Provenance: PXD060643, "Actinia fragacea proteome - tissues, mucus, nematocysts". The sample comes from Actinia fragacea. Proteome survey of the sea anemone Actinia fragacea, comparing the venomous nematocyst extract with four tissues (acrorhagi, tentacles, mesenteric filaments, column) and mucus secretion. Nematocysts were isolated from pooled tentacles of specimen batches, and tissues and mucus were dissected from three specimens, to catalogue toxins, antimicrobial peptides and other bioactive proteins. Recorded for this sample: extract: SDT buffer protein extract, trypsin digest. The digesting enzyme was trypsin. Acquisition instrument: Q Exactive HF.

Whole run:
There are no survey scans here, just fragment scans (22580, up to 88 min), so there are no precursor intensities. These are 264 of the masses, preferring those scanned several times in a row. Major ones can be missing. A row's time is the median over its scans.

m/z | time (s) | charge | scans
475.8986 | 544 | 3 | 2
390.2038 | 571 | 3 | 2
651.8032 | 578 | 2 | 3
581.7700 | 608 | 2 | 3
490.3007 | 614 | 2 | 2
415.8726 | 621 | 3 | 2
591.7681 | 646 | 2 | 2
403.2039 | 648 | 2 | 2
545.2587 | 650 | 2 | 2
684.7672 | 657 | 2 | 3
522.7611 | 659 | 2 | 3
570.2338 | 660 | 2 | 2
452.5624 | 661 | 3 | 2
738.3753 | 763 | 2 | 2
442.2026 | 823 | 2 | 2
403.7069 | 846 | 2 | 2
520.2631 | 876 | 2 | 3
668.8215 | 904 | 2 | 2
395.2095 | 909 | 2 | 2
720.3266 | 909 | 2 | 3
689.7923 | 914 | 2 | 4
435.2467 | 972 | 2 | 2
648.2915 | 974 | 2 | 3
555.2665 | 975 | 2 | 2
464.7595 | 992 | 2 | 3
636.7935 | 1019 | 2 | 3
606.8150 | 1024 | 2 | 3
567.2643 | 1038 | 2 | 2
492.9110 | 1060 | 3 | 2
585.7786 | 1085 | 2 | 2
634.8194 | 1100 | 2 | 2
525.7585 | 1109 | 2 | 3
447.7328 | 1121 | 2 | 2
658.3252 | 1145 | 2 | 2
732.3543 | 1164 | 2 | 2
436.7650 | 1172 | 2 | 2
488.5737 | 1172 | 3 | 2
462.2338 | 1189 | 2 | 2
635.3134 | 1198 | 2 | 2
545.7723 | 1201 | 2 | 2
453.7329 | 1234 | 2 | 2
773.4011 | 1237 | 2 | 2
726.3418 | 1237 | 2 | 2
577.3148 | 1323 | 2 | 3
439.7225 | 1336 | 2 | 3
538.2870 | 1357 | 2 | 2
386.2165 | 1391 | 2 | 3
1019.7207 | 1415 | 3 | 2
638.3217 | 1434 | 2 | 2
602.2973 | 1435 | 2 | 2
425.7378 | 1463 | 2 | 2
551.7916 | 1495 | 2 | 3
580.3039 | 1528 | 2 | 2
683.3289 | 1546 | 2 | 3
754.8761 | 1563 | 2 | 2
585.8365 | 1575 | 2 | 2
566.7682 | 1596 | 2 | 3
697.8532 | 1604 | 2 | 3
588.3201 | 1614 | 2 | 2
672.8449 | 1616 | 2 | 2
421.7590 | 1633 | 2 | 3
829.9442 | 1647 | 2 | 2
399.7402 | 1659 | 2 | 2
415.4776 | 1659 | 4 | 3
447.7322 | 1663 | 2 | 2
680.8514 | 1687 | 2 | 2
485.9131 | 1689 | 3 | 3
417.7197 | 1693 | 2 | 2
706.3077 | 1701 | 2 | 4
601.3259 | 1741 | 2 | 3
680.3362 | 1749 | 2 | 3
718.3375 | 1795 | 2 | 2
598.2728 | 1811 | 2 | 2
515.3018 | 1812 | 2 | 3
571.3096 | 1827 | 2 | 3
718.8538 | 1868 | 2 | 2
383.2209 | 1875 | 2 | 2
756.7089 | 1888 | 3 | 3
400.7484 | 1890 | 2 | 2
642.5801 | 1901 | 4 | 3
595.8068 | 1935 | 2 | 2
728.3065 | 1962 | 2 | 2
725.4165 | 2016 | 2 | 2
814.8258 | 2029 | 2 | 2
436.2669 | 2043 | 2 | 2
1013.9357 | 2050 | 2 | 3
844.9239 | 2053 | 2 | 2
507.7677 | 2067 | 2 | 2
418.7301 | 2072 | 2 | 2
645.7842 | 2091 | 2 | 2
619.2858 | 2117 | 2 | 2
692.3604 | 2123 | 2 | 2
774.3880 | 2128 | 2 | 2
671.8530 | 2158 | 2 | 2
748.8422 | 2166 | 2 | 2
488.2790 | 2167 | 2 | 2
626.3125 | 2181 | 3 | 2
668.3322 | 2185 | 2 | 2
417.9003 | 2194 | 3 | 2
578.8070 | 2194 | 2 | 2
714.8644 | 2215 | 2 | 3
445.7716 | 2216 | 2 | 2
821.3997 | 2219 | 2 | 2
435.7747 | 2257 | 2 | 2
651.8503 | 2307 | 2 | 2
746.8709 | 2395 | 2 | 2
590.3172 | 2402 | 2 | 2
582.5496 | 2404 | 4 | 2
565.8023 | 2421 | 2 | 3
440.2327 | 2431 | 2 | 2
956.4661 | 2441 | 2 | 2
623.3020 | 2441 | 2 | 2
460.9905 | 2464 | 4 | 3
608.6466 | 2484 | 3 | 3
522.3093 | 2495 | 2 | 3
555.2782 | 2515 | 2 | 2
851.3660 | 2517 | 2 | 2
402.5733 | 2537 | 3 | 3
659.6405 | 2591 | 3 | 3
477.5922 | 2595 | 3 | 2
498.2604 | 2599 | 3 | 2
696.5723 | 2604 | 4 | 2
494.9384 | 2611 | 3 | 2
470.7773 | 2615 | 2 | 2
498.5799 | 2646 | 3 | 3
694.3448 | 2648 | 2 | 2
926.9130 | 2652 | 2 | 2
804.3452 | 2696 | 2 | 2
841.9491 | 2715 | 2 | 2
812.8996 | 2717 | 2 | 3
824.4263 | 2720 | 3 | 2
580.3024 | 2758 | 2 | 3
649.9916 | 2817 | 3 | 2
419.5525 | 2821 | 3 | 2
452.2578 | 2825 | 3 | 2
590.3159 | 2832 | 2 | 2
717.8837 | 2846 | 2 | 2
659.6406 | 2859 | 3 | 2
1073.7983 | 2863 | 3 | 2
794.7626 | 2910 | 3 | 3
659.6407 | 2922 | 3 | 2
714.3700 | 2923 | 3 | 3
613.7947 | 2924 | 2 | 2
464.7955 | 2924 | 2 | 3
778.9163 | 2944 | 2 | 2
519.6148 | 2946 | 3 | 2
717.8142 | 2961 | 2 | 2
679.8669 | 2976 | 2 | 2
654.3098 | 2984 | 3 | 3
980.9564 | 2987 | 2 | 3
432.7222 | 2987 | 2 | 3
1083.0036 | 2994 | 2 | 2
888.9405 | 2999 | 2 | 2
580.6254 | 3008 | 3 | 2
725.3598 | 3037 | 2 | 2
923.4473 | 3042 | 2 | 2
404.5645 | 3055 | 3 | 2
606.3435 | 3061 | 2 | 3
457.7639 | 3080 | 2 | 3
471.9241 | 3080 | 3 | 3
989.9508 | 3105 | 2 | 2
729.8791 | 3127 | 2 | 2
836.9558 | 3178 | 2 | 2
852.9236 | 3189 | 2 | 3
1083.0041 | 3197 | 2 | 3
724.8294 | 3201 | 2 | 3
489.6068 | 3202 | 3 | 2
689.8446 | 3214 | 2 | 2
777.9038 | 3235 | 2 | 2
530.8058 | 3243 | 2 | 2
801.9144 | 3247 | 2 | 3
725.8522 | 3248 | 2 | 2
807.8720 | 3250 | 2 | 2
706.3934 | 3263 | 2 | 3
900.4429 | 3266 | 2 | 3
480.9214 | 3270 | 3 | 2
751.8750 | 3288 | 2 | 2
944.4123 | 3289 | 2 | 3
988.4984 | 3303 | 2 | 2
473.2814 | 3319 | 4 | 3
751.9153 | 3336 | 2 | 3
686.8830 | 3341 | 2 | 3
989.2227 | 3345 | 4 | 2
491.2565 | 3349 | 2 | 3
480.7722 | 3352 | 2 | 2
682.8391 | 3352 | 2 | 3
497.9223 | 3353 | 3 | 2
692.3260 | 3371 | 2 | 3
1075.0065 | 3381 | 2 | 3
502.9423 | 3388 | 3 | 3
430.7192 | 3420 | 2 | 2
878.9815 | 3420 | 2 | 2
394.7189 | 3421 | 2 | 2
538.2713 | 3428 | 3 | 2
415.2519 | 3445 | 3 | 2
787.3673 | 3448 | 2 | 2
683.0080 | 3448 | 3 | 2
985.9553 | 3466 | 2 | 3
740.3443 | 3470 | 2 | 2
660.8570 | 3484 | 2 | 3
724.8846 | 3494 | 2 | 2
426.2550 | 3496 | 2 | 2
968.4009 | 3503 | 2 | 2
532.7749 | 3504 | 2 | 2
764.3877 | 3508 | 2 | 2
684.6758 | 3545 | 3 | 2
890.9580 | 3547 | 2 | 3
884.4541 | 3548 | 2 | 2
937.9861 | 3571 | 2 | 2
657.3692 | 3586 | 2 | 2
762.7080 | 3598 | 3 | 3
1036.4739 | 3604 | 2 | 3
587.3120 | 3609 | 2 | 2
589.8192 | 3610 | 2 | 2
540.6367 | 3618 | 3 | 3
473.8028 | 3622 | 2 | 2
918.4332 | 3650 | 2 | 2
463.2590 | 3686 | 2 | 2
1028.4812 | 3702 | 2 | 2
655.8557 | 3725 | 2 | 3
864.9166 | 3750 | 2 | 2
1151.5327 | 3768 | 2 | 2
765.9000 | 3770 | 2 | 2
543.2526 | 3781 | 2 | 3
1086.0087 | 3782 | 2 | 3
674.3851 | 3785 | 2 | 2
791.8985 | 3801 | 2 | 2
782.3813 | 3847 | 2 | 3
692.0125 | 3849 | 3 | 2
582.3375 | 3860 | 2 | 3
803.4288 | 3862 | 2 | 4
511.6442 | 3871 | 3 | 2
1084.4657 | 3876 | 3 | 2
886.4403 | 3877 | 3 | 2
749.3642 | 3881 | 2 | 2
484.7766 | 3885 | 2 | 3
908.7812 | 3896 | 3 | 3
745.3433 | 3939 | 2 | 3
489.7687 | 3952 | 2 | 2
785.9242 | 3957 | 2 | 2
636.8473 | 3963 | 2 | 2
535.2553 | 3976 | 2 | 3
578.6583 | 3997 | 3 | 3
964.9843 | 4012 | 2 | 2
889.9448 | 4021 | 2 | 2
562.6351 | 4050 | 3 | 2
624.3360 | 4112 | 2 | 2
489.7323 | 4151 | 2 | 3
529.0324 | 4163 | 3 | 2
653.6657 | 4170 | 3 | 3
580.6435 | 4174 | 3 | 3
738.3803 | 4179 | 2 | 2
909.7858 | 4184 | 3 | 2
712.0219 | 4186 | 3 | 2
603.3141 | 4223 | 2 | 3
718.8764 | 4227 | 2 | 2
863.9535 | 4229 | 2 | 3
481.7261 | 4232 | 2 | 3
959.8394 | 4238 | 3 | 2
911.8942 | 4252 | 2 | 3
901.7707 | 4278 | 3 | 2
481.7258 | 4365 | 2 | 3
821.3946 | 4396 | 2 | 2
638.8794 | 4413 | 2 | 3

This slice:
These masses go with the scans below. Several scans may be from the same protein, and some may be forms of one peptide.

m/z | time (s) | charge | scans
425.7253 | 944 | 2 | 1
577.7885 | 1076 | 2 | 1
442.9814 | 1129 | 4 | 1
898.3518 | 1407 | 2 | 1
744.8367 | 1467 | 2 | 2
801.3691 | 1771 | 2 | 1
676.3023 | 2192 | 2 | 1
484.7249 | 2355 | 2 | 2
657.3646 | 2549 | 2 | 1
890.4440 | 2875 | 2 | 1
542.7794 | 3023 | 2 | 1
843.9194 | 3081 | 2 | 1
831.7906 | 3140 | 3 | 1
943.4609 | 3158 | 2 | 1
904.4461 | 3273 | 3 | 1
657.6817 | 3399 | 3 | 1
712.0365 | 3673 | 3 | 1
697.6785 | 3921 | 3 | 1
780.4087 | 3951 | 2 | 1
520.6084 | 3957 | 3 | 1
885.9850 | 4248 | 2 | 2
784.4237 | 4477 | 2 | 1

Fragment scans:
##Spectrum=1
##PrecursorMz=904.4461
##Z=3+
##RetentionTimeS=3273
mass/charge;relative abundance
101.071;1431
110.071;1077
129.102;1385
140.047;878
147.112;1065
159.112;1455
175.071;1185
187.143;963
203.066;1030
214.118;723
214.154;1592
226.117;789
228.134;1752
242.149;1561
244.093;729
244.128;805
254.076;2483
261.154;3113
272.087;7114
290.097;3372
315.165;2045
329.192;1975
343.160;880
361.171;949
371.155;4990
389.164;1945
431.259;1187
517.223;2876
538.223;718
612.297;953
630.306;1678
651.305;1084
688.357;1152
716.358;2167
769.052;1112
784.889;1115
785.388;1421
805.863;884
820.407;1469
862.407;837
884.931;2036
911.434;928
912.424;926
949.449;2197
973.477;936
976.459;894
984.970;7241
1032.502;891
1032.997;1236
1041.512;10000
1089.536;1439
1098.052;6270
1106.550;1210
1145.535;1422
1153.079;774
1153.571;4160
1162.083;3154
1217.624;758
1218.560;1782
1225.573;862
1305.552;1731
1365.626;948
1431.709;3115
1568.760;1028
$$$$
Peak assignments: immonium Q 101.07 | immonium H 110.07 | y1-H2O 129.10 | y1 147.11 | a2 175.07 | b2 203.07 | int. VN 214.12 | int. QI-CO 214.15 | int. VQ 228.13 | int. QI 242.15 | y2-NH3 244.13 | y2 261.15 | b3-H2O 272.09 | b3 290.10 | int. SVQ 315.17 | a4 361.17 | b4-H2O 371.16 | b4 389.16 | y4 431.26 | b5 517.22 | b6-H2O 612.30 | b6 630.31 | y6 688.36 | y12²⁺ 716.36 | y13²⁺ 784.89 | y13²⁺ 13C 785.39 | y14²⁺ 820.41 | y15²⁺ 884.93 | y16²⁺ 949.45 | y17-NH3²⁺ 976.46 | y17²⁺ 984.97 | y18-H2O²⁺ 1032.50 | y18-NH3²⁺ 1033.00 | y18²⁺ 1041.51 | y9-NH3 1089.54 | y19²⁺ 1098.05 | y9 1106.55 | y20-H2O²⁺ 1153.08 | y20-NH3²⁺ 1153.57 | y20²⁺ 1162.08 | y12 1431.71 | y13 1568.76
Hits:
1) DSSVQILAEEAHPLDRFDEQAVNK 0.99
Source protein: ATP synthase F(1) complex subunit delta, mitochondrial (LOC116294842, A0A6P8HT25, Actinia tenebrosa)

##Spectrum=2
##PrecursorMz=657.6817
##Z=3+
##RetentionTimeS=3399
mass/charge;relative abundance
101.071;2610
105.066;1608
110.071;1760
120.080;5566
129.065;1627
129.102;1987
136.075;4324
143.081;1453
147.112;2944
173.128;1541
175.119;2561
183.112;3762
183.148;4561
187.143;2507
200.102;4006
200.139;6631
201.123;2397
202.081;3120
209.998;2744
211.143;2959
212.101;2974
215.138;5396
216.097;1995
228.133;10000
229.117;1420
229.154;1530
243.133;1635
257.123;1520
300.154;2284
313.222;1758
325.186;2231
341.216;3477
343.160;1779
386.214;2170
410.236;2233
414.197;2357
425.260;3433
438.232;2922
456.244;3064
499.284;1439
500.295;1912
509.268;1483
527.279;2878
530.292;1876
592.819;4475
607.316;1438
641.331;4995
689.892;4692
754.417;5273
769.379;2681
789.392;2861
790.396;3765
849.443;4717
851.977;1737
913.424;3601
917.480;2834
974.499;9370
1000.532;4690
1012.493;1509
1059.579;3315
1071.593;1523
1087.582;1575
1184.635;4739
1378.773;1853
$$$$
Peak assignments: a1 101.07 | immonium H 110.07 | immonium Y 136.08 | y1 175.12 | a2 200.14 | b2 228.13 | a3 313.22 | b3 341.22 | b4-H2O 410.24 | y3 425.26 | y10²⁺ 592.82 | y5 641.33 | y6 754.42 | b8-H2O 769.38 | y7 917.48 | y8 974.50 | y9 1087.58 | y10 1184.64
Hits:
1) QVLSQGSSPLGYLTDHIR 0.99
Source protein: Uncharacterized protein LOC116296574 isoform X1 (LOC116296574, A0A6P8HYU6, Actinia tenebrosa)

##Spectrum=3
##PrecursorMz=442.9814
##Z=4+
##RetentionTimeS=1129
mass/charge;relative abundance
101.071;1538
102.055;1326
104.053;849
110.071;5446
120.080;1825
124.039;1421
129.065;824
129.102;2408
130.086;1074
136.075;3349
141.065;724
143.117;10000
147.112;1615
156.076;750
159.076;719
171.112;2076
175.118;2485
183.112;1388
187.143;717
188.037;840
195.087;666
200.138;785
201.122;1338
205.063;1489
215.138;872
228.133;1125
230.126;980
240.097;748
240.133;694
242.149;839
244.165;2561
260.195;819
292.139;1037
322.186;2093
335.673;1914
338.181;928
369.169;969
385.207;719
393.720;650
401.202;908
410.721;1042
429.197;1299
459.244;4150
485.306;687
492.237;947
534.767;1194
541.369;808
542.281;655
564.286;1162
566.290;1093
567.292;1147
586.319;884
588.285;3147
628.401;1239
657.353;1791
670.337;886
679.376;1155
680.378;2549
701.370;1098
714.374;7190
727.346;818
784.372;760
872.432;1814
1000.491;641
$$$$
Peak assignments: immonium Q 101.07 | immonium E 102.06 | immonium H 110.07 | immonium F 120.08 | y1 175.12 | y3²⁺ 230.13 | b3 292.14 | y2 322.19 | b6²⁺ 335.67 | b7²⁺ 385.21 | a4 401.20 | b4 429.20 | y3 459.24 | y8-NH3²⁺ 492.24 | b10²⁺ 534.77 | b5 542.28 | y4 588.29 | b6 670.34 | y5 701.37 | y7 872.43 | y8 1000.49
Hits:
1) PGHHLQVQGNIEHFR 0.99
Source protein: Uncharacterized protein LOC116296574 isoform X1 (LOC116296574, A0A6P8HYU6, Actinia tenebrosa)

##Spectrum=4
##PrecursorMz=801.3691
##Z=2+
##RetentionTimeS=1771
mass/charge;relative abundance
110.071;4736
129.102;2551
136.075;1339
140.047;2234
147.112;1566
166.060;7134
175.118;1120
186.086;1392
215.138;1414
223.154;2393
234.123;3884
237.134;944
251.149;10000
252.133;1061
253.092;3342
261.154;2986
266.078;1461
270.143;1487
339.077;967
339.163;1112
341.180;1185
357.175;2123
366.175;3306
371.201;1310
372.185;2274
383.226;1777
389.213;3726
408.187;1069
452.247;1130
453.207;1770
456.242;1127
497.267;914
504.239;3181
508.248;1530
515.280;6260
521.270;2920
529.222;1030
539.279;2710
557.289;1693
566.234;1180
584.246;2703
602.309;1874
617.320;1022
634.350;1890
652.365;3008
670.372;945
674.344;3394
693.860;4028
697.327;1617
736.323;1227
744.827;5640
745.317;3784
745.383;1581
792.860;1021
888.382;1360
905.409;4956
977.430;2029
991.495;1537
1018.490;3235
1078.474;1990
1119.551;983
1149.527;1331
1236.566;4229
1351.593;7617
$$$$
Peak assignments: immonium H 110.07 | y1-H2O 129.10 | y1 147.11 | int. QG 186.09 | a2 223.15 | b2 251.15 | int. HD 253.09 | y3 261.15 | int. LDQ 357.18 | b3 366.18 | y4-H2O 371.20 | y4-NH3 372.19 | y4 389.21 | b4 453.21 | y5 504.24 | b5-H2O 566.23 | b5 584.25 | y6 617.32 | y7 674.34 | b6 697.33 | y14-NH3²⁺ 736.32 | y14²⁺ 744.83 | y8 745.38 | parent-NH3²⁺ 792.86 | y9-NH3 888.38 | y9 905.41 | y10 1018.49 | y11 1149.53 | y12 1236.57 | y13 1351.59
Hits:
1) IHDSMIC(+57.02)AGLDQGGK 0.90
Source protein: Uncharacterized protein LOC116301615 (LOC116301615, A0A6P8IID2, Actinia tenebrosa)

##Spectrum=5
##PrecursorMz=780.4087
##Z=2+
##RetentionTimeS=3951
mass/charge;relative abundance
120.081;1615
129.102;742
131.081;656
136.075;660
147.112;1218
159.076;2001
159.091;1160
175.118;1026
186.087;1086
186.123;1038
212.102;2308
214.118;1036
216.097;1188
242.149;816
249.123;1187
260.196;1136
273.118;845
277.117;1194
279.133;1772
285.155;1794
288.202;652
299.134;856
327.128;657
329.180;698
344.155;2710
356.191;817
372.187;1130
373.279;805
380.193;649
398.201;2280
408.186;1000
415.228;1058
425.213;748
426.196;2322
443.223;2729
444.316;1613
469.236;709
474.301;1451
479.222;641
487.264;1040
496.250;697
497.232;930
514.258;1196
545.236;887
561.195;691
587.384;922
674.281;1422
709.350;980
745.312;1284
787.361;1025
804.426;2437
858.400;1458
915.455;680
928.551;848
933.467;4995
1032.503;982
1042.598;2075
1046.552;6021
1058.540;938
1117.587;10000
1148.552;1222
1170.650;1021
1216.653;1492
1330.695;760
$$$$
Peak assignments: y1-H2O 129.10 | a2 131.08 | y1 147.11 | b2 159.08 | int. AN 186.09 | int. NV-CO 186.12 | b3-H2O 212.10 | int. NV 214.12 | y2 260.20 | int. SAN 273.12 | int. ANV 285.16 | b4-NH3 327.13 | b4 344.16 | int. ANVA 356.19 | int. SANV 372.19 | y3 373.28 | a5 415.23 | b5-H2O 425.21 | b5-NH3 426.20 | b5 443.22 | y4 444.32 | b6-H2O 496.25 | b6-NH3 497.23 | b6 514.26 | y7 804.43 | y8-H2O 915.46 | y8 933.47 | y9 1046.55 | y10 1117.59 | y11 1216.65 | y12 1330.70
Hits:
1) ASANVAIEC(+57.02)AEALLK 0.99
Source protein: ATP synthase F(1) complex subunit delta, mitochondrial (LOC116294842, A0A6P8HT25, Actinia tenebrosa)

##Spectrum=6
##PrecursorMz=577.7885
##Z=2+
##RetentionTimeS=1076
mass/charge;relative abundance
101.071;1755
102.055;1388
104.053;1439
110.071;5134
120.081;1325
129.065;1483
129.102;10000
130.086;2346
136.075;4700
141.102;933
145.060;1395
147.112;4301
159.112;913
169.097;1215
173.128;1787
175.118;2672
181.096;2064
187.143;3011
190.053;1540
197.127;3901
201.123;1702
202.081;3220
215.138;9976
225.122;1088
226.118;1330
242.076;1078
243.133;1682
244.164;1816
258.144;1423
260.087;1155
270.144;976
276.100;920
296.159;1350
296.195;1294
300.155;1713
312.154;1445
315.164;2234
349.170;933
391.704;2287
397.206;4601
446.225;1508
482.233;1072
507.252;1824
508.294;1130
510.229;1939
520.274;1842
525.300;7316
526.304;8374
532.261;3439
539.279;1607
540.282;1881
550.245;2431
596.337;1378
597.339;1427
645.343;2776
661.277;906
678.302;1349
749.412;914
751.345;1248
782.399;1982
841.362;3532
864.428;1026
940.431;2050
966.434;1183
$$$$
Peak assignments: immonium Q 101.07 | y1-H2O 129.10 | y1-NH3 130.09 | immonium Y 136.08 | y1 147.11 | a2 187.14 | b2-H2O 197.13 | int. GGS 202.08 | b2 215.14 | b3-H2O 296.20 | y3 349.17 | y6 550.25 | y7-NH3 661.28 | y7 678.30 | y8 841.36 | y9 940.43
Hits:
1) LTVYQGGSSDK 0.99
Source protein: ATP synthase F(1) complex subunit delta, mitochondrial (LOC116294842, A0A6P8HT25, Actinia tenebrosa)

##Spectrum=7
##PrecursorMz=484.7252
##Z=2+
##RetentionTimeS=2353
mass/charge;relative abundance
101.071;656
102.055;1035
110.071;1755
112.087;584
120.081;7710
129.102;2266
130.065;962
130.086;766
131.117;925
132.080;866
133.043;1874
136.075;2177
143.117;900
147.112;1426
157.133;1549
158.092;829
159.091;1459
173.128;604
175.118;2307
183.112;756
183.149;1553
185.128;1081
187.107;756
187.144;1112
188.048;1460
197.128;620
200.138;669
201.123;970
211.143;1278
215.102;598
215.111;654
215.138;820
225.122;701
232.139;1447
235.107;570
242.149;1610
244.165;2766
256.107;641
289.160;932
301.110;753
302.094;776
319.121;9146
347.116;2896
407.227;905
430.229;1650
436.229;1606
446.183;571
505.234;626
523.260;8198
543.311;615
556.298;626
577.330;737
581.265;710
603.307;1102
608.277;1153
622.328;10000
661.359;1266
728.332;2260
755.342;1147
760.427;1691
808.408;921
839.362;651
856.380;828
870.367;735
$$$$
Peak assignments: immonium R-NH3 112.09 | immonium F 120.08 | a1 133.04 | y1-NH3 158.09 | immonium W 159.09 | y1 175.12 | int. VS 187.11 | y2-NH3 215.11 | y2 232.14 | a2 319.12 | b2 347.12 | y4 436.23 | b3 446.18 | y5 523.26 | y6 622.33 | y7 808.41
Hits:
1) C(+57.02)WVSGFGR 0.99
Source protein: Uncharacterized protein LOC116301615 (LOC116301615, A0A6P8IID2, Actinia tenebrosa)

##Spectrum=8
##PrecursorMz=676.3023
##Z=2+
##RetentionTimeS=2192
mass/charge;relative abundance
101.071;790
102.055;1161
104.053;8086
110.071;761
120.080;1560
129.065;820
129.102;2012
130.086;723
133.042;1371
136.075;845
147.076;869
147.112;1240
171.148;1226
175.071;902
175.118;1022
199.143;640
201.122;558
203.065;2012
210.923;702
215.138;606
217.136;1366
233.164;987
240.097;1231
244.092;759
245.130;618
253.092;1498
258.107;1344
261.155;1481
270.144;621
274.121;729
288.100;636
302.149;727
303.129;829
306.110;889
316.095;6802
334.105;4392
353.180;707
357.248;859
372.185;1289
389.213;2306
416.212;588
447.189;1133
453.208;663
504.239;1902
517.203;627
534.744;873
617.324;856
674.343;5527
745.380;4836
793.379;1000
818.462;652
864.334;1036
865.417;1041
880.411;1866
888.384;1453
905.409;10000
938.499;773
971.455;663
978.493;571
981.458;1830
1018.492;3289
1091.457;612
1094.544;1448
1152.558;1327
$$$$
Relative to scan 4, the neutral mass is about 250.13 Da lighter. The peaks in common include that scan's y3, y4, y5, y6, y7, y8, y9 and y10. Moved by the same mass: scan 4's b5 to 334.11 (b3 here), b6 to 447.19 (b4 here).
Peak assignments: immonium Q 101.07 | immonium M 104.05 | int. AG 129.07 | y1-H2O 129.10 | y1-NH3 130.09 | immonium C(cam) 133.04 | y1 147.11 | a2 175.07 | b2 203.07 | int. MI-CO 217.14 | int. DQ 244.09 | int. MI 245.13 | y3 261.16 | int. IC(+57.02) 274.12 | a3 306.11 | b3-H2O 316.10 | b3 334.11 | y4-NH3 372.19 | y4 389.21 | b4 447.19 | y9²⁺ 453.21 | y5 504.24 | y6 617.32 | y7 674.34 | y8 745.38 | y9-NH3 888.38 | y9 905.41 | y10 1018.49
Hits:
1) DSMIC(+57.02)AGLDQGGK 0.99
Source protein: Uncharacterized protein LOC116301615 (LOC116301615, A0A6P8IID2, Actinia tenebrosa)

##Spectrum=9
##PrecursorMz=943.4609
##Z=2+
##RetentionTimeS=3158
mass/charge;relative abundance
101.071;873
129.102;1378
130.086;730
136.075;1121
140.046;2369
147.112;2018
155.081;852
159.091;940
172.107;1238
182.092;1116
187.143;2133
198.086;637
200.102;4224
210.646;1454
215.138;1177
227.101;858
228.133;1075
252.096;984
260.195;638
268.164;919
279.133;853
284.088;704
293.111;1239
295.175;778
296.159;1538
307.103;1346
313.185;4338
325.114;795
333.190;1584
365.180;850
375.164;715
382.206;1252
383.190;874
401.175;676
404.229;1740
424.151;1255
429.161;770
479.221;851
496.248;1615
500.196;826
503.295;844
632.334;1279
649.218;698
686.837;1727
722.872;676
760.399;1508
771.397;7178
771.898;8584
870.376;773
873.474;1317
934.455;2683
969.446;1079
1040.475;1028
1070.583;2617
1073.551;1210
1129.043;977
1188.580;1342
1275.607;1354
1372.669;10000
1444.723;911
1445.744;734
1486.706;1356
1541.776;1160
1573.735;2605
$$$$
Peak assignments: a1 101.07 | y1-H2O 129.10 | y1-NH3 130.09 | y1 147.11 | immonium W 159.09 | a2 172.11 | b2-H2O 182.09 | b2 200.10 | b3-H2O 295.18 | b3-NH3 296.16 | b3 313.19 | y2 333.19 | b4-H2O 382.21 | b4-NH3 383.19 | y3 404.23 | int. PSDE 429.16 | b5-H2O 496.25 | int. PSDEA 500.20 | y4 503.30 | y5 632.33 | y12²⁺ 686.84 | y6 760.40 | y7 873.47 | parent-H2O²⁺ 934.46 | y9 1073.55 | y10 1188.58 | y11 1275.61 | y12 1372.67 | y13 1486.71 | y14 1573.74
Hits:
1) QAISNPSDEALQEVAWK 0.90
Source protein: Protein FAM49B-like (LOC116296881, A0A6P8I001, Actinia tenebrosa)

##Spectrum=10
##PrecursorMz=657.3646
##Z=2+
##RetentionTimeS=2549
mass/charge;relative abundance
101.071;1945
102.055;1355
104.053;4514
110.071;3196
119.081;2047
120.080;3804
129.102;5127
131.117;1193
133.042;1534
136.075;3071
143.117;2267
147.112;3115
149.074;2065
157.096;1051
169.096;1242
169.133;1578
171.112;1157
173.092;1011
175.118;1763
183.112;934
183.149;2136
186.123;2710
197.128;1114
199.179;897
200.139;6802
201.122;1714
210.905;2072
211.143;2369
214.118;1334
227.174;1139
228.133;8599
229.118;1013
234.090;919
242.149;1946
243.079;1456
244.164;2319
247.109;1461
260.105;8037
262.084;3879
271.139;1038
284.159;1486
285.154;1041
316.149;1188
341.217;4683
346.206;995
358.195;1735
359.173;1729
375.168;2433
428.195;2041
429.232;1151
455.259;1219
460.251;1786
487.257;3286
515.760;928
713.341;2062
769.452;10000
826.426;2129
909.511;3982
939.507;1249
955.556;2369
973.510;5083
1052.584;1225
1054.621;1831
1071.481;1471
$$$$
Peak assignments: immonium Q 101.07 | immonium M 104.05 | y1-H2O 129.10 | y1 147.11 | y2-H2O 200.14 | y2-NH3 201.12 | b2-NH3 243.08 | b2 260.11 | int. SVP 284.16 | y3 346.21 | b3 359.17 | b4-H2O 428.20 | int. IVNQ 455.26 | y4 460.25 | y7 769.45 | y9 955.56 | y10 1054.62
Hits:
1) MQVSVPIVNQAK 0.99
Source protein: Uncharacterized protein LOC116301615 (LOC116301615, A0A6P8IID2, Actinia tenebrosa)

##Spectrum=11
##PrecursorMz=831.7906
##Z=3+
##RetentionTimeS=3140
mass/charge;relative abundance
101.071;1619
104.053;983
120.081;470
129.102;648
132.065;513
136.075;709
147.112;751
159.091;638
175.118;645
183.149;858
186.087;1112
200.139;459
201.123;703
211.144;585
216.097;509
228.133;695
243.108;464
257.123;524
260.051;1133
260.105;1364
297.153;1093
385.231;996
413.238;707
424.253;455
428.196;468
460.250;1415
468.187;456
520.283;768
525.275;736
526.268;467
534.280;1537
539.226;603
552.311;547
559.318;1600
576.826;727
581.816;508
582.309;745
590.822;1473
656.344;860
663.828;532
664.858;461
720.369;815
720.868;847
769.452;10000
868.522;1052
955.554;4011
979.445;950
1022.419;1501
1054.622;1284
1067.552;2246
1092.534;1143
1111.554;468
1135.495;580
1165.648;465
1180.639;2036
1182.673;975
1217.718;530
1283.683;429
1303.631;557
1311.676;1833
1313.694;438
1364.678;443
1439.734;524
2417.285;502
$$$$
Against scan 10, the neutral mass is about 1179.64 Da heavier. Shared peaks include scan 10's y1, y4, y7, y9 and y10. Shifted by that mass: scan 10's b2 to 1439.73 (b13 here).
Peak assignments: immonium Q 101.07 | immonium M 104.05 | y1-H2O 129.10 | y1 147.11 | int. PI-CO 183.15 | y2-H2O 200.14 | b2 201.12 | int. PI 211.14 | int. SQ 216.10 | int. QV 228.13 | int. QN 243.11 | int. MQ 260.11 | y7²⁺ 385.23 | int. PIVN 424.25 | y4 460.25 | b10-H2O²⁺ 525.28 | b10²⁺ 534.28 | int. PIVNQ 552.31 | y5 559.32 | b11-H2O²⁺ 581.82 | b11-NH3²⁺ 582.31 | b11²⁺ 590.82 | b12²⁺ 656.34 | b13²⁺ 720.37 | b13²⁺ 13C 720.87 | y7 769.45 | y8 868.52 | y9 955.55 | y10 1054.62 | b10 1067.55 | y11-NH3 1165.65 | b11 1180.64 | y11 1182.67 | a12 1283.68 | b12 1311.68 | b13 1439.73
Hits:
1) LSQNGNRPTVLMQVSVPIVNQAK 0.99
Source protein: Uncharacterized protein LOC116301615 (LOC116301615, A0A6P8IID2, Actinia tenebrosa)

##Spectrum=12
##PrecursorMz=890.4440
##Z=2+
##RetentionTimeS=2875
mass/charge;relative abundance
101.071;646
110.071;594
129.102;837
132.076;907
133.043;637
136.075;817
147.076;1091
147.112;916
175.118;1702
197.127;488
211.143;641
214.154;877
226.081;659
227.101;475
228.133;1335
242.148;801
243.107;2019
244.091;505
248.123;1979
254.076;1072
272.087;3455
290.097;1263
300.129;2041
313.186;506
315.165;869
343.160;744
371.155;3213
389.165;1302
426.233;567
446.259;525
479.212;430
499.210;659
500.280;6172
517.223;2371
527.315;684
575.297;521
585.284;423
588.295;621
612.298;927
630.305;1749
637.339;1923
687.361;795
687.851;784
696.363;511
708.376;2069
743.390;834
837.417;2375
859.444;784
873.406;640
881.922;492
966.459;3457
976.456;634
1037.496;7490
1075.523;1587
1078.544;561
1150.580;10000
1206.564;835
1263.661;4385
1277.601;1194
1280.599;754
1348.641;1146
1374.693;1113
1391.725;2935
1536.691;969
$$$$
Relative to scan 1, this peptide measures about 931.44 Da lighter. The peaks in common include scan 1's b3, b4, b5 and b6. Moved by the same mass, divided by the ion's charge: scan 1's y20²⁺ to 696.36 (y12²⁺ here).
Peak assignments: immonium Q 101.07 | immonium H 110.07 | y1 175.12 | int. PL 211.14 | int. QI-CO 214.15 | int. VQ 228.13 | int. QI 242.15 | b3-H2O 272.09 | b3 290.10 | int. SVQ 315.17 | b4-H2O 371.16 | b4 389.17 | b5-H2O 499.21 | y4 500.28 | b5 517.22 | b6-H2O 612.30 | b6 630.31 | y5 637.34 | y12-H2O²⁺ 687.36 | y12-NH3²⁺ 687.85 | y12²⁺ 696.36 | y6 708.38 | b7 743.39 | y7 837.42 | parent-NH3²⁺ 881.92 | y8 966.46 | y9 1037.50 | y10 1150.58 | y11 1263.66 | b12 1280.60 | y12-NH3 1374.69 | y12 1391.73
Hits:
1) DSSVQILAEEAHPLDR 0.99
Source protein: ATP synthase F(1) complex subunit delta, mitochondrial (LOC116294842, A0A6P8HT25, Actinia tenebrosa)

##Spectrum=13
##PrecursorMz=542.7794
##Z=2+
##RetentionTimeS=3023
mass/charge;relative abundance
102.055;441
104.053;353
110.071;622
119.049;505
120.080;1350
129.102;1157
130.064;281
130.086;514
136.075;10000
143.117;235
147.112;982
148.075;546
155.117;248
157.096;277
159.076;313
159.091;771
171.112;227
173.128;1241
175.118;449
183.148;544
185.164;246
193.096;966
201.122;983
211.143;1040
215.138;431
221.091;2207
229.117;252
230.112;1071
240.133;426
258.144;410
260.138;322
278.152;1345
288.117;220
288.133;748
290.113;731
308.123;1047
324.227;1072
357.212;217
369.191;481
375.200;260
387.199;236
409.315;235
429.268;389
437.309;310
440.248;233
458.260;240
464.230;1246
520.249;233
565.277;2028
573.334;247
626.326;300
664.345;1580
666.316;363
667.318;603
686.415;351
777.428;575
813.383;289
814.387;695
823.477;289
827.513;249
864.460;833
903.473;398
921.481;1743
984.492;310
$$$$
Peak assignments: immonium M 104.05 | y1-H2O 129.10 | y1-NH3 130.09 | immonium Y 136.08 | y1 147.11 | immonium W 159.09 | int. SL-CO 173.13 | a2 193.10 | int. SL 201.12 | b2 221.09 | int. GSL-H2O 240.13 | int. GSL 258.14 | int. TW-CO 260.14 | y2 278.15 | int. TW 288.13 | b3-H2O 290.11 | b3 308.12 | int. GSLV 357.21 | int. VTW-H2O 369.19 | int. VTW 387.20 | y3 464.23 | y4 565.28 | y5 664.35 | y6 777.43 | y7 864.46 | y8-H2O 903.47 | y8 921.48
Hits:
1) YGSLVTWMK 0.99
Source protein: Uncharacterized protein LOC116301615 (LOC116301615, A0A6P8IID2, Actinia tenebrosa)

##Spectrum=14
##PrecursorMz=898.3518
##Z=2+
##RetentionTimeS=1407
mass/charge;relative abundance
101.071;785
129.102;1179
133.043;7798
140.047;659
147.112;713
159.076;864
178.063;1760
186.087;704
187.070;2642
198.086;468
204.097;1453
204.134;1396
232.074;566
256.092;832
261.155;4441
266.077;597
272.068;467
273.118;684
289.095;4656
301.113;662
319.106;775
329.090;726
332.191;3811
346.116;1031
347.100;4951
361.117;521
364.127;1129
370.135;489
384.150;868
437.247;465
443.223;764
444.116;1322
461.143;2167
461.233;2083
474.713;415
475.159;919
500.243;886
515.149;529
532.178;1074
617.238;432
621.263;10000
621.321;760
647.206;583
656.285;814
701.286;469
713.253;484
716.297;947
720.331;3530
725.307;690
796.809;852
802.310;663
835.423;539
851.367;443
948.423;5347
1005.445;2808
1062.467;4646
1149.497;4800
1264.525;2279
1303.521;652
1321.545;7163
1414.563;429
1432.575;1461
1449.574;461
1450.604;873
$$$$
Peak assignments: immonium Q 101.07 | y1-H2O 129.10 | immonium C(cam) 133.04 | y1 147.11 | a2 159.08 | int. QG 186.09 | b2 187.07 | y2 204.13 | int. AC(+57.02) 232.07 | y3 261.16 | int. C(+57.02)Q 289.10 | int. QGD 301.11 | a3 319.11 | b3-H2O 329.09 | y4 332.19 | int. C(+57.02)QG 346.12 | b3 347.10 | int. C(+57.02)EA 361.12 | y5-H2O 443.22 | int. C(+57.02)QGD 461.14 | y5 461.23 | y9²⁺ 474.71 | b4 475.16 | b5-NH3 515.15 | b5 532.18 | int. PMVC(+57.02)E 617.24 | y6 621.26 | b6 647.21 | y15-H2O²⁺ 716.30 | y7 720.33 | y15²⁺ 725.31 | y16-NH3²⁺ 796.81 | y8 851.37 | y9 948.42 | y10 1005.45 | y11 1062.47 | y12 1149.50 | y13 1264.53 | y14 1321.55 | y15-NH3 1432.58
Hits:
1) DAC(+57.02)QGDSGGPMVC(+57.02)EAGGK 0.99
Source protein: Uncharacterized protein LOC116301615 (LOC116301615, A0A6P8IID2, Actinia tenebrosa)

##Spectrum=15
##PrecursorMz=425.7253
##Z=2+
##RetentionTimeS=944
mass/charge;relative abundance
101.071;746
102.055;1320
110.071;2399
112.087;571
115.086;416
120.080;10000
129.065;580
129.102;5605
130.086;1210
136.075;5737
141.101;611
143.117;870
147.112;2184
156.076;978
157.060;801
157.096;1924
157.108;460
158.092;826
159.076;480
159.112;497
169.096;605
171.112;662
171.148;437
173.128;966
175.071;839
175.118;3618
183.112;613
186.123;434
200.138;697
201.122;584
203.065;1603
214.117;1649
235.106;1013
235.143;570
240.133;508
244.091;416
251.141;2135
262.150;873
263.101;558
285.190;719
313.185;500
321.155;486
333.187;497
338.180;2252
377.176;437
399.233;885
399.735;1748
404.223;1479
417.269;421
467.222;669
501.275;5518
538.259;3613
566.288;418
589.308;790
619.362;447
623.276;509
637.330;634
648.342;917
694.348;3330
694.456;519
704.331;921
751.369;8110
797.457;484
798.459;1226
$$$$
Peak assignments: immonium E 102.06 | immonium R-NH3 112.09 | a2 129.10 | immonium Y 136.08 | int. VA-CO 143.12 | b2 157.10 | y1-H2O 157.11 | y1-NH3 158.09 | int. VA 171.11 | y1 175.12 | a3 186.12 | b3 214.12 | a4 285.19 | b4 313.19 | y2-NH3 321.16 | y2 338.18 | y3 467.22 | y4 538.26 | y5 637.33 | y6 694.35 | y7 751.37
Hits:
1) VGGVAEYR 0.99
Source protein: GMP reductase (LOC116304002, A0A6P8ITJ0, Actinia tenebrosa)

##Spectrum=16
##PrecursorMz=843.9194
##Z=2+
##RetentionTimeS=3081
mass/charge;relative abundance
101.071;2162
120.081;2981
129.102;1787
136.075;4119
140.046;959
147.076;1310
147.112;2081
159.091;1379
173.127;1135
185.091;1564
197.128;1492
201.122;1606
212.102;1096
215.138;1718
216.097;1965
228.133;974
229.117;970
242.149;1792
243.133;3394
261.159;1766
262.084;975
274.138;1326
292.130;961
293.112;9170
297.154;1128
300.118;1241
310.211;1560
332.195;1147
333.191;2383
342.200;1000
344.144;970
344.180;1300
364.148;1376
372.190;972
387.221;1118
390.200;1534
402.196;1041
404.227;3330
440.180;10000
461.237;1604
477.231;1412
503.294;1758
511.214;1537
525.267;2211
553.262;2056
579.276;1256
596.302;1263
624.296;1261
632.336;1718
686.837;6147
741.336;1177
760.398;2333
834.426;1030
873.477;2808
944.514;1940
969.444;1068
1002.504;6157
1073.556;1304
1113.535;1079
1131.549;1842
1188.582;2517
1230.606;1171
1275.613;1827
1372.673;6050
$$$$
Relative to scan 9, this peptide measures about 199.08 Da lighter. The peaks in common include scan 9's y5, y6, y7, y9, y10, y11, y12 and y12²⁺.
Peak assignments: immonium Q 101.07 | y1-H2O 129.10 | y1 147.11 | immonium W 159.09 | a2 173.13 | b2 201.12 | b3-H2O 297.15 | int. PSD 300.12 | y2 333.19 | y3 404.23 | y4 503.29 | y5 632.34 | y12²⁺ 686.84 | y6 760.40 | y7 873.48 | y8 944.51 | y9 1073.56 | y10 1188.58 | y11 1275.61 | y12 1372.67
Hits:
1) ISNPSDEALQEVAWK 0.99
Source protein: Protein FAM49B-like (LOC116296881, A0A6P8I001, Actinia tenebrosa)

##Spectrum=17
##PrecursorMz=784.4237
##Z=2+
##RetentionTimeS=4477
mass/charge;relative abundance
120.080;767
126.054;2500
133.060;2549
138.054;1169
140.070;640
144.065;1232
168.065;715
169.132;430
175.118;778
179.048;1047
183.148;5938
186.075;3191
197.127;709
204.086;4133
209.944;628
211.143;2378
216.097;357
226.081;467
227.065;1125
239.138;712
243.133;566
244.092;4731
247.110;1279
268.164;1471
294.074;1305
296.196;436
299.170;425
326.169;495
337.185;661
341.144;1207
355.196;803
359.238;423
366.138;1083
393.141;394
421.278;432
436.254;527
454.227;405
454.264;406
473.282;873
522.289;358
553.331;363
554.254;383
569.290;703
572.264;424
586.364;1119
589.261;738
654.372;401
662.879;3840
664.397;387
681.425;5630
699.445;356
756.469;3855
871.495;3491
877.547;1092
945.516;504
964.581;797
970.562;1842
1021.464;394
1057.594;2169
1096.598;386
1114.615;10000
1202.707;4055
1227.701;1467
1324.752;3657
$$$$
Peak assignments: y1 175.12 | int. PI-CO 183.15 | int. PI 211.14 | a2 216.10 | b2-H2O 226.08 | b2-NH3 227.07 | b2 244.09 | int. PIG 268.16 | int. LNA 299.17 | b3 341.14 | int. PIGS 355.20 | y3 359.24 | y8²⁺ 436.25 | b4 454.23 | int. PIGSV 454.26 | y4 473.28 | int. PIGSVD 569.29 | y5 586.36 | y13-NH3²⁺ 654.37 | y13²⁺ 662.88 | y6 699.45 | y7 756.47 | y8 871.50 | y9 970.56 | y10 1057.59 | y11-H2O 1096.60 | y11 1114.62 | y12 1227.70 | y13 1324.75
Hits:
1) DQPIGSVDGLLNALR 0.99
Source protein: Protein FAM49B-like (LOC116296881, A0A6P8I001, Actinia tenebrosa)

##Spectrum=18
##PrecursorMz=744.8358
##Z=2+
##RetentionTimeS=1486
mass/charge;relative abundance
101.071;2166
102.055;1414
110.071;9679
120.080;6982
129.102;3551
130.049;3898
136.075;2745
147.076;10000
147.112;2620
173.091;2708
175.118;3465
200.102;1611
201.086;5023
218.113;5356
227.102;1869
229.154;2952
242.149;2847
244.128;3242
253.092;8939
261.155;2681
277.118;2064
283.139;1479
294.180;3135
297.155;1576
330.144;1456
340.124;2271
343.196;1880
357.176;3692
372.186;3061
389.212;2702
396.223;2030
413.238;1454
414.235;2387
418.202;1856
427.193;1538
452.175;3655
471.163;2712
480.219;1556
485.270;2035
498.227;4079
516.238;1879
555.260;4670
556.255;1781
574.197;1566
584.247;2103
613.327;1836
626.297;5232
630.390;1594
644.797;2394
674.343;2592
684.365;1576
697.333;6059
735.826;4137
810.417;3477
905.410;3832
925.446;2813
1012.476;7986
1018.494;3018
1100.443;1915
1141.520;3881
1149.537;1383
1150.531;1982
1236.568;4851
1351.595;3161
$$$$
Relative to scan 4, the neutral mass is about 113.07 Da lighter. Shared peaks include that scan's y3, y4, y7, y9, y10, y11, y12 and y13. Moved by the same mass: scan 4's b6 to 584.25 (b5 here).
Peak assignments: immonium Q 101.07 | immonium H 110.07 | y1-H2O 129.10 | y1 147.11 | int. AGL 242.15 | y3-NH3 244.13 | b2 253.09 | y3 261.16 | b3 340.12 | int. LDQ 357.18 | y4-NH3 372.19 | y4 389.21 | b4 471.16 | a5 556.26 | b5 584.25 | y7 674.34 | parent-H2O²⁺ 735.83 | y9 905.41 | y10 1018.49 | b10 1100.44 | y11 1149.54 | y12 1236.57 | y13 1351.60
Hits:
1) HDSMIC(+57.02)AGLDQGGK 0.99
Source protein: Uncharacterized protein LOC116301615 (LOC116301615, A0A6P8IID2, Actinia tenebrosa)

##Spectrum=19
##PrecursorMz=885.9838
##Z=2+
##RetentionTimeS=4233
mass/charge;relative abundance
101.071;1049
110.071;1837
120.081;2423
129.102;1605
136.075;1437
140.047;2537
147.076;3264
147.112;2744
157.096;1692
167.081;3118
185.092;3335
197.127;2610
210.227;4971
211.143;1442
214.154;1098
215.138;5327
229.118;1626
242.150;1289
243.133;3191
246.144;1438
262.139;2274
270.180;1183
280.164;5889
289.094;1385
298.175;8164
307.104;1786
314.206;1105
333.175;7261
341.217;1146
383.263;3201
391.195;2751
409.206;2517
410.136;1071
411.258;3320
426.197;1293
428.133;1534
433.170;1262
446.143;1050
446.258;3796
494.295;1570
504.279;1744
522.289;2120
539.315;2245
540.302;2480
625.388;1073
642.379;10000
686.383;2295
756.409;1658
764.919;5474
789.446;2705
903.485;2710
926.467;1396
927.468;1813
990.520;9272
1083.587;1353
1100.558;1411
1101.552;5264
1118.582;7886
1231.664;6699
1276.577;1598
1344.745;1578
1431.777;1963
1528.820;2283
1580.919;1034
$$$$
Peak assignments: no ion series assigned
Hits: none found

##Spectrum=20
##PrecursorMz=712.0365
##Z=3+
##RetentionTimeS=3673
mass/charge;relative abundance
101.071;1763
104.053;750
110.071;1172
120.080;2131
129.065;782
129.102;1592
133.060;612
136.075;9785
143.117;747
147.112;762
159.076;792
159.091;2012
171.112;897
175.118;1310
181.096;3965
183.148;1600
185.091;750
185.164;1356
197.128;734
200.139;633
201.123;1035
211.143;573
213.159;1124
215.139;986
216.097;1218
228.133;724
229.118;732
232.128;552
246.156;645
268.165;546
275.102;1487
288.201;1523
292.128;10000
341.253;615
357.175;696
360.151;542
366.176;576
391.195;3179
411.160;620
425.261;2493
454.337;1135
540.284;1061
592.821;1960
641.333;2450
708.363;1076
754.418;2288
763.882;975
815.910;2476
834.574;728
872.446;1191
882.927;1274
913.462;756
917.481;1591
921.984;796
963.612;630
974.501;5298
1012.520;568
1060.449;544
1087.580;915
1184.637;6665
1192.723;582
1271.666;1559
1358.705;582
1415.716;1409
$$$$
Compared with scan 2, the neutral mass is about 163.06 Da heavier. Shared peaks include scan 2's y3, y5, y6, y7, y8, y9, y10 and y10²⁺. Moved by the same mass: that scan's b2 to 391.20 (b3 here).
Peak assignments: immonium Q 101.07 | immonium H 110.07 | immonium Y 136.08 | int. LG-CO 143.12 | int. LG 171.11 | y1 175.12 | int. PL-CO 183.15 | int. SP 185.09 | int. VL-CO 185.16 | int. LT-H2O 197.13 | int. QV-CO 200.14 | int. LS 201.12 | int. PL 211.14 | int. VL 213.16 | int. LT 215.14 | int. SQ 216.10 | int. QV 228.13 | int. PLG 268.17 | b2-NH3 275.10 | y2 288.20 | b2 292.13 | int. SQGS 360.15 | int. DHI 366.18 | b3 391.20 | y3 425.26 | y4 540.28 | y10²⁺ 592.82 | y5 641.33 | y13²⁺ 708.36 | y6 754.42 | y14-NH3²⁺ 763.88 | y15²⁺ 815.91 | y16²⁺ 872.45 | y17-NH3²⁺ 913.46 | y7 917.48 | y17²⁺ 921.98 | y8 974.50 | y9 1087.58 | y10 1184.64 | y11 1271.67 | y12 1358.71 | y13 1415.72
Hits:
1) YQVLSQGSSPLGYLTDHIR 0.99
Source protein: Uncharacterized protein LOC116296574 isoform X1 (LOC116296574, A0A6P8HYU6, Actinia tenebrosa)

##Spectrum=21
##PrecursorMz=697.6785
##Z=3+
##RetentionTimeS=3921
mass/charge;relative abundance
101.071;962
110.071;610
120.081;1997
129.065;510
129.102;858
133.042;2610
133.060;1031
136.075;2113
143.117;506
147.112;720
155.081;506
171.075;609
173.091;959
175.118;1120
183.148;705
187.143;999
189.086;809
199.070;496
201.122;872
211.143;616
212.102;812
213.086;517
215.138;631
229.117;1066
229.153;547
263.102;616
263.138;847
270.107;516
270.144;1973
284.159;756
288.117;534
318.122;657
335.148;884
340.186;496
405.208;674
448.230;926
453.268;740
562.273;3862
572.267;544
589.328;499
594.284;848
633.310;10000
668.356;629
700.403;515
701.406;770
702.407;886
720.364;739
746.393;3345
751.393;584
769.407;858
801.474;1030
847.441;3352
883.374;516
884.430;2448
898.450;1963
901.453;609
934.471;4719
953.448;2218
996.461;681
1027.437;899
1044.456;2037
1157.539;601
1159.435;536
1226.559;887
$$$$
Peak assignments: immonium C(cam) 133.04 | int. ST-H2O 171.08 | y1 175.12 | a2 183.15 | int. TL-CO 187.14 | int. ST 189.09 | int. LS 201.12 | b2 211.14 | int. TL 215.14 | y2-NH3 318.12 | y2 335.15 | int. PIE 340.19 | y3 448.23 | b4 453.27 | y4 562.27 | y5 633.31 | b6 668.36 | y6 746.39 | b7-H2O 751.39 | b7 769.41 | y7 847.44 | b8 884.43 | y8 934.47 | b9-NH3 1027.44 | b9 1044.46 | b10 1157.54 | b11-H2O 1226.56
Hits:
1) LPIENTTDC(+57.02)LSTLANLC(+57.02)R 0.99
Source protein: Protein FAM49B-like (LOC116296881, A0A6P8I001, Actinia tenebrosa)

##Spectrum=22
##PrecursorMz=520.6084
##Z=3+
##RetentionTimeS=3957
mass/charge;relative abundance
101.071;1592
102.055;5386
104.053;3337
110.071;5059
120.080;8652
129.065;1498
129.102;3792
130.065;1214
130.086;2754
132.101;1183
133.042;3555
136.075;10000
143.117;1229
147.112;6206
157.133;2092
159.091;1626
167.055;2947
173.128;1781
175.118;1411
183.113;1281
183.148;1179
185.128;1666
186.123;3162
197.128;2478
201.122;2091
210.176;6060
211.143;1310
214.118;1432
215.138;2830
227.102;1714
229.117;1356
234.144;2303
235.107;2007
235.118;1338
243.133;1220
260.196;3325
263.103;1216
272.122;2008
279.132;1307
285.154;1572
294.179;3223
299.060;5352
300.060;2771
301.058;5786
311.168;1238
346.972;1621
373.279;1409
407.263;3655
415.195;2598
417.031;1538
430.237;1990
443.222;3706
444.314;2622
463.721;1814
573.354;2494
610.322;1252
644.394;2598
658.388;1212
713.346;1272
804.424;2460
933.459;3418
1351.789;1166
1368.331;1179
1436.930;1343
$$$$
The same neutral mass as scan 5, in a different charge state and at about the same time. The peaks in common include that scan's b5, y1, y2, y3, y4, y7 and y8.
Peak assignments: immonium E 102.06 | y1-H2O 129.10 | y1-NH3 130.09 | immonium C(cam) 133.04 | y1 147.11 | y2 260.20 | y3 373.28 | b5 443.22 | y4 444.31 | y5 573.35 | b7-NH3 610.32 | y6 644.39 | y7 804.42 | y8 933.46
Hits:
1) ASANVAIEC(+57.02)AEALLK 0.99
Source protein: ATP synthase F(1) complex subunit delta, mitochondrial (LOC116294842, A0A6P8HT25, Actinia tenebrosa)

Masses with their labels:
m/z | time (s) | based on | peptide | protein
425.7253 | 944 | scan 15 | VGGVAEYR | GMP reductase (A0A6P8ITJ0)
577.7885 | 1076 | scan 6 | LTVYQGGSSDK | ATP synthase F(1) complex subunit delta, mitochondrial (A0A6P8HT25)
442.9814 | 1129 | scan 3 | PGHHLQVQGNIEHFR | Uncharacterized protein LOC116296574 isoform X1 (A0A6P8HYU6)
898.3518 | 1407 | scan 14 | DAC(+57.02)QGDSGGPMVC(+57.02)EAGGK | Uncharacterized protein LOC116301615 (A0A6P8IID2)
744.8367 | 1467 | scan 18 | HDSMIC(+57.02)AGLDQGGK | Uncharacterized protein LOC116301615 (A0A6P8IID2)
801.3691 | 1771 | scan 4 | IHDSMIC(+57.02)AGLDQGGK | Uncharacterized protein LOC116301615 (A0A6P8IID2)
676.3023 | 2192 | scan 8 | DSMIC(+57.02)AGLDQGGK | Uncharacterized protein LOC116301615 (A0A6P8IID2)
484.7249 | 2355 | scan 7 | C(+57.02)WVSGFGR | Uncharacterized protein LOC116301615 (A0A6P8IID2)
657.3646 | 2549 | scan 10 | MQVSVPIVNQAK | Uncharacterized protein LOC116301615 (A0A6P8IID2)
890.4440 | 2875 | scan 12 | DSSVQILAEEAHPLDR | ATP synthase F(1) complex subunit delta, mitochondrial (A0A6P8HT25)
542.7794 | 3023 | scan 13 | YGSLVTWMK | Uncharacterized protein LOC116301615 (A0A6P8IID2)
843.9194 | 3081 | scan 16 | ISNPSDEALQEVAWK | Protein FAM49B-like (A0A6P8I001)
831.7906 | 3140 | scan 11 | LSQNGNRPTVLMQVSVPIVNQAK | Uncharacterized protein LOC116301615 (A0A6P8IID2)
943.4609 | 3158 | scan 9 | QAISNPSDEALQEVAWK | Protein FAM49B-like (A0A6P8I001)
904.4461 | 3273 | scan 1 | DSSVQILAEEAHPLDRFDEQAVNK | ATP synthase F(1) complex subunit delta, mitochondrial (A0A6P8HT25)
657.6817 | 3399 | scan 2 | QVLSQGSSPLGYLTDHIR | Uncharacterized protein LOC116296574 isoform X1 (A0A6P8HYU6)
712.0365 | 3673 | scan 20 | YQVLSQGSSPLGYLTDHIR | Uncharacterized protein LOC116296574 isoform X1 (A0A6P8HYU6)
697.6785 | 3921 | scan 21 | LPIENTTDC(+57.02)LSTLANLC(+57.02)R | Protein FAM49B-like (A0A6P8I001)
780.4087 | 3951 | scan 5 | ASANVAIEC(+57.02)AEALLK | ATP synthase F(1) complex subunit delta, mitochondrial (A0A6P8HT25)
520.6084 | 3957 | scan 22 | ASANVAIEC(+57.02)AEALLK | ATP synthase F(1) complex subunit delta, mitochondrial (A0A6P8HT25)
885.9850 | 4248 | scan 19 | unlabelled | -
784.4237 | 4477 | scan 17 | DQPIGSVDGLLNALR | Protein FAM49B-like (A0A6P8I001)

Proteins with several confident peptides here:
- Scans 1, 5, 6, 12 and 22: 4 peptides of ATP synthase F(1) complex subunit delta, mitochondrial (LOC116294842, A0A6P8HT25, Actinia tenebrosa). These scans cover residues 82-92, 105-128 and 147-161 of its 165 residues.
- Scans 2, 3 and 20: 3 peptides of Uncharacterized protein LOC116296574 isoform X1 (LOC116296574, A0A6P8HYU6, Actinia tenebrosa). These scans cover residues 581-595 and 732-750 of its 799 residues.
- Scans 4, 7, 8, 10, 11, 13, 14 and 18: 8 peptides of Uncharacterized protein LOC116301615 (LOC116301615, A0A6P8IID2, Actinia tenebrosa). These scans cover residues 879-909, 934-951, 1038-1046 and 1262-1276 of its 1655 residues.
- Scans 9, 16, 17 and 21: 4 peptides of Protein FAM49B-like (LOC116296881, A0A6P8I001, Actinia tenebrosa). These scans cover residues 66-82, 215-232 and 290-304 of its 324 residues.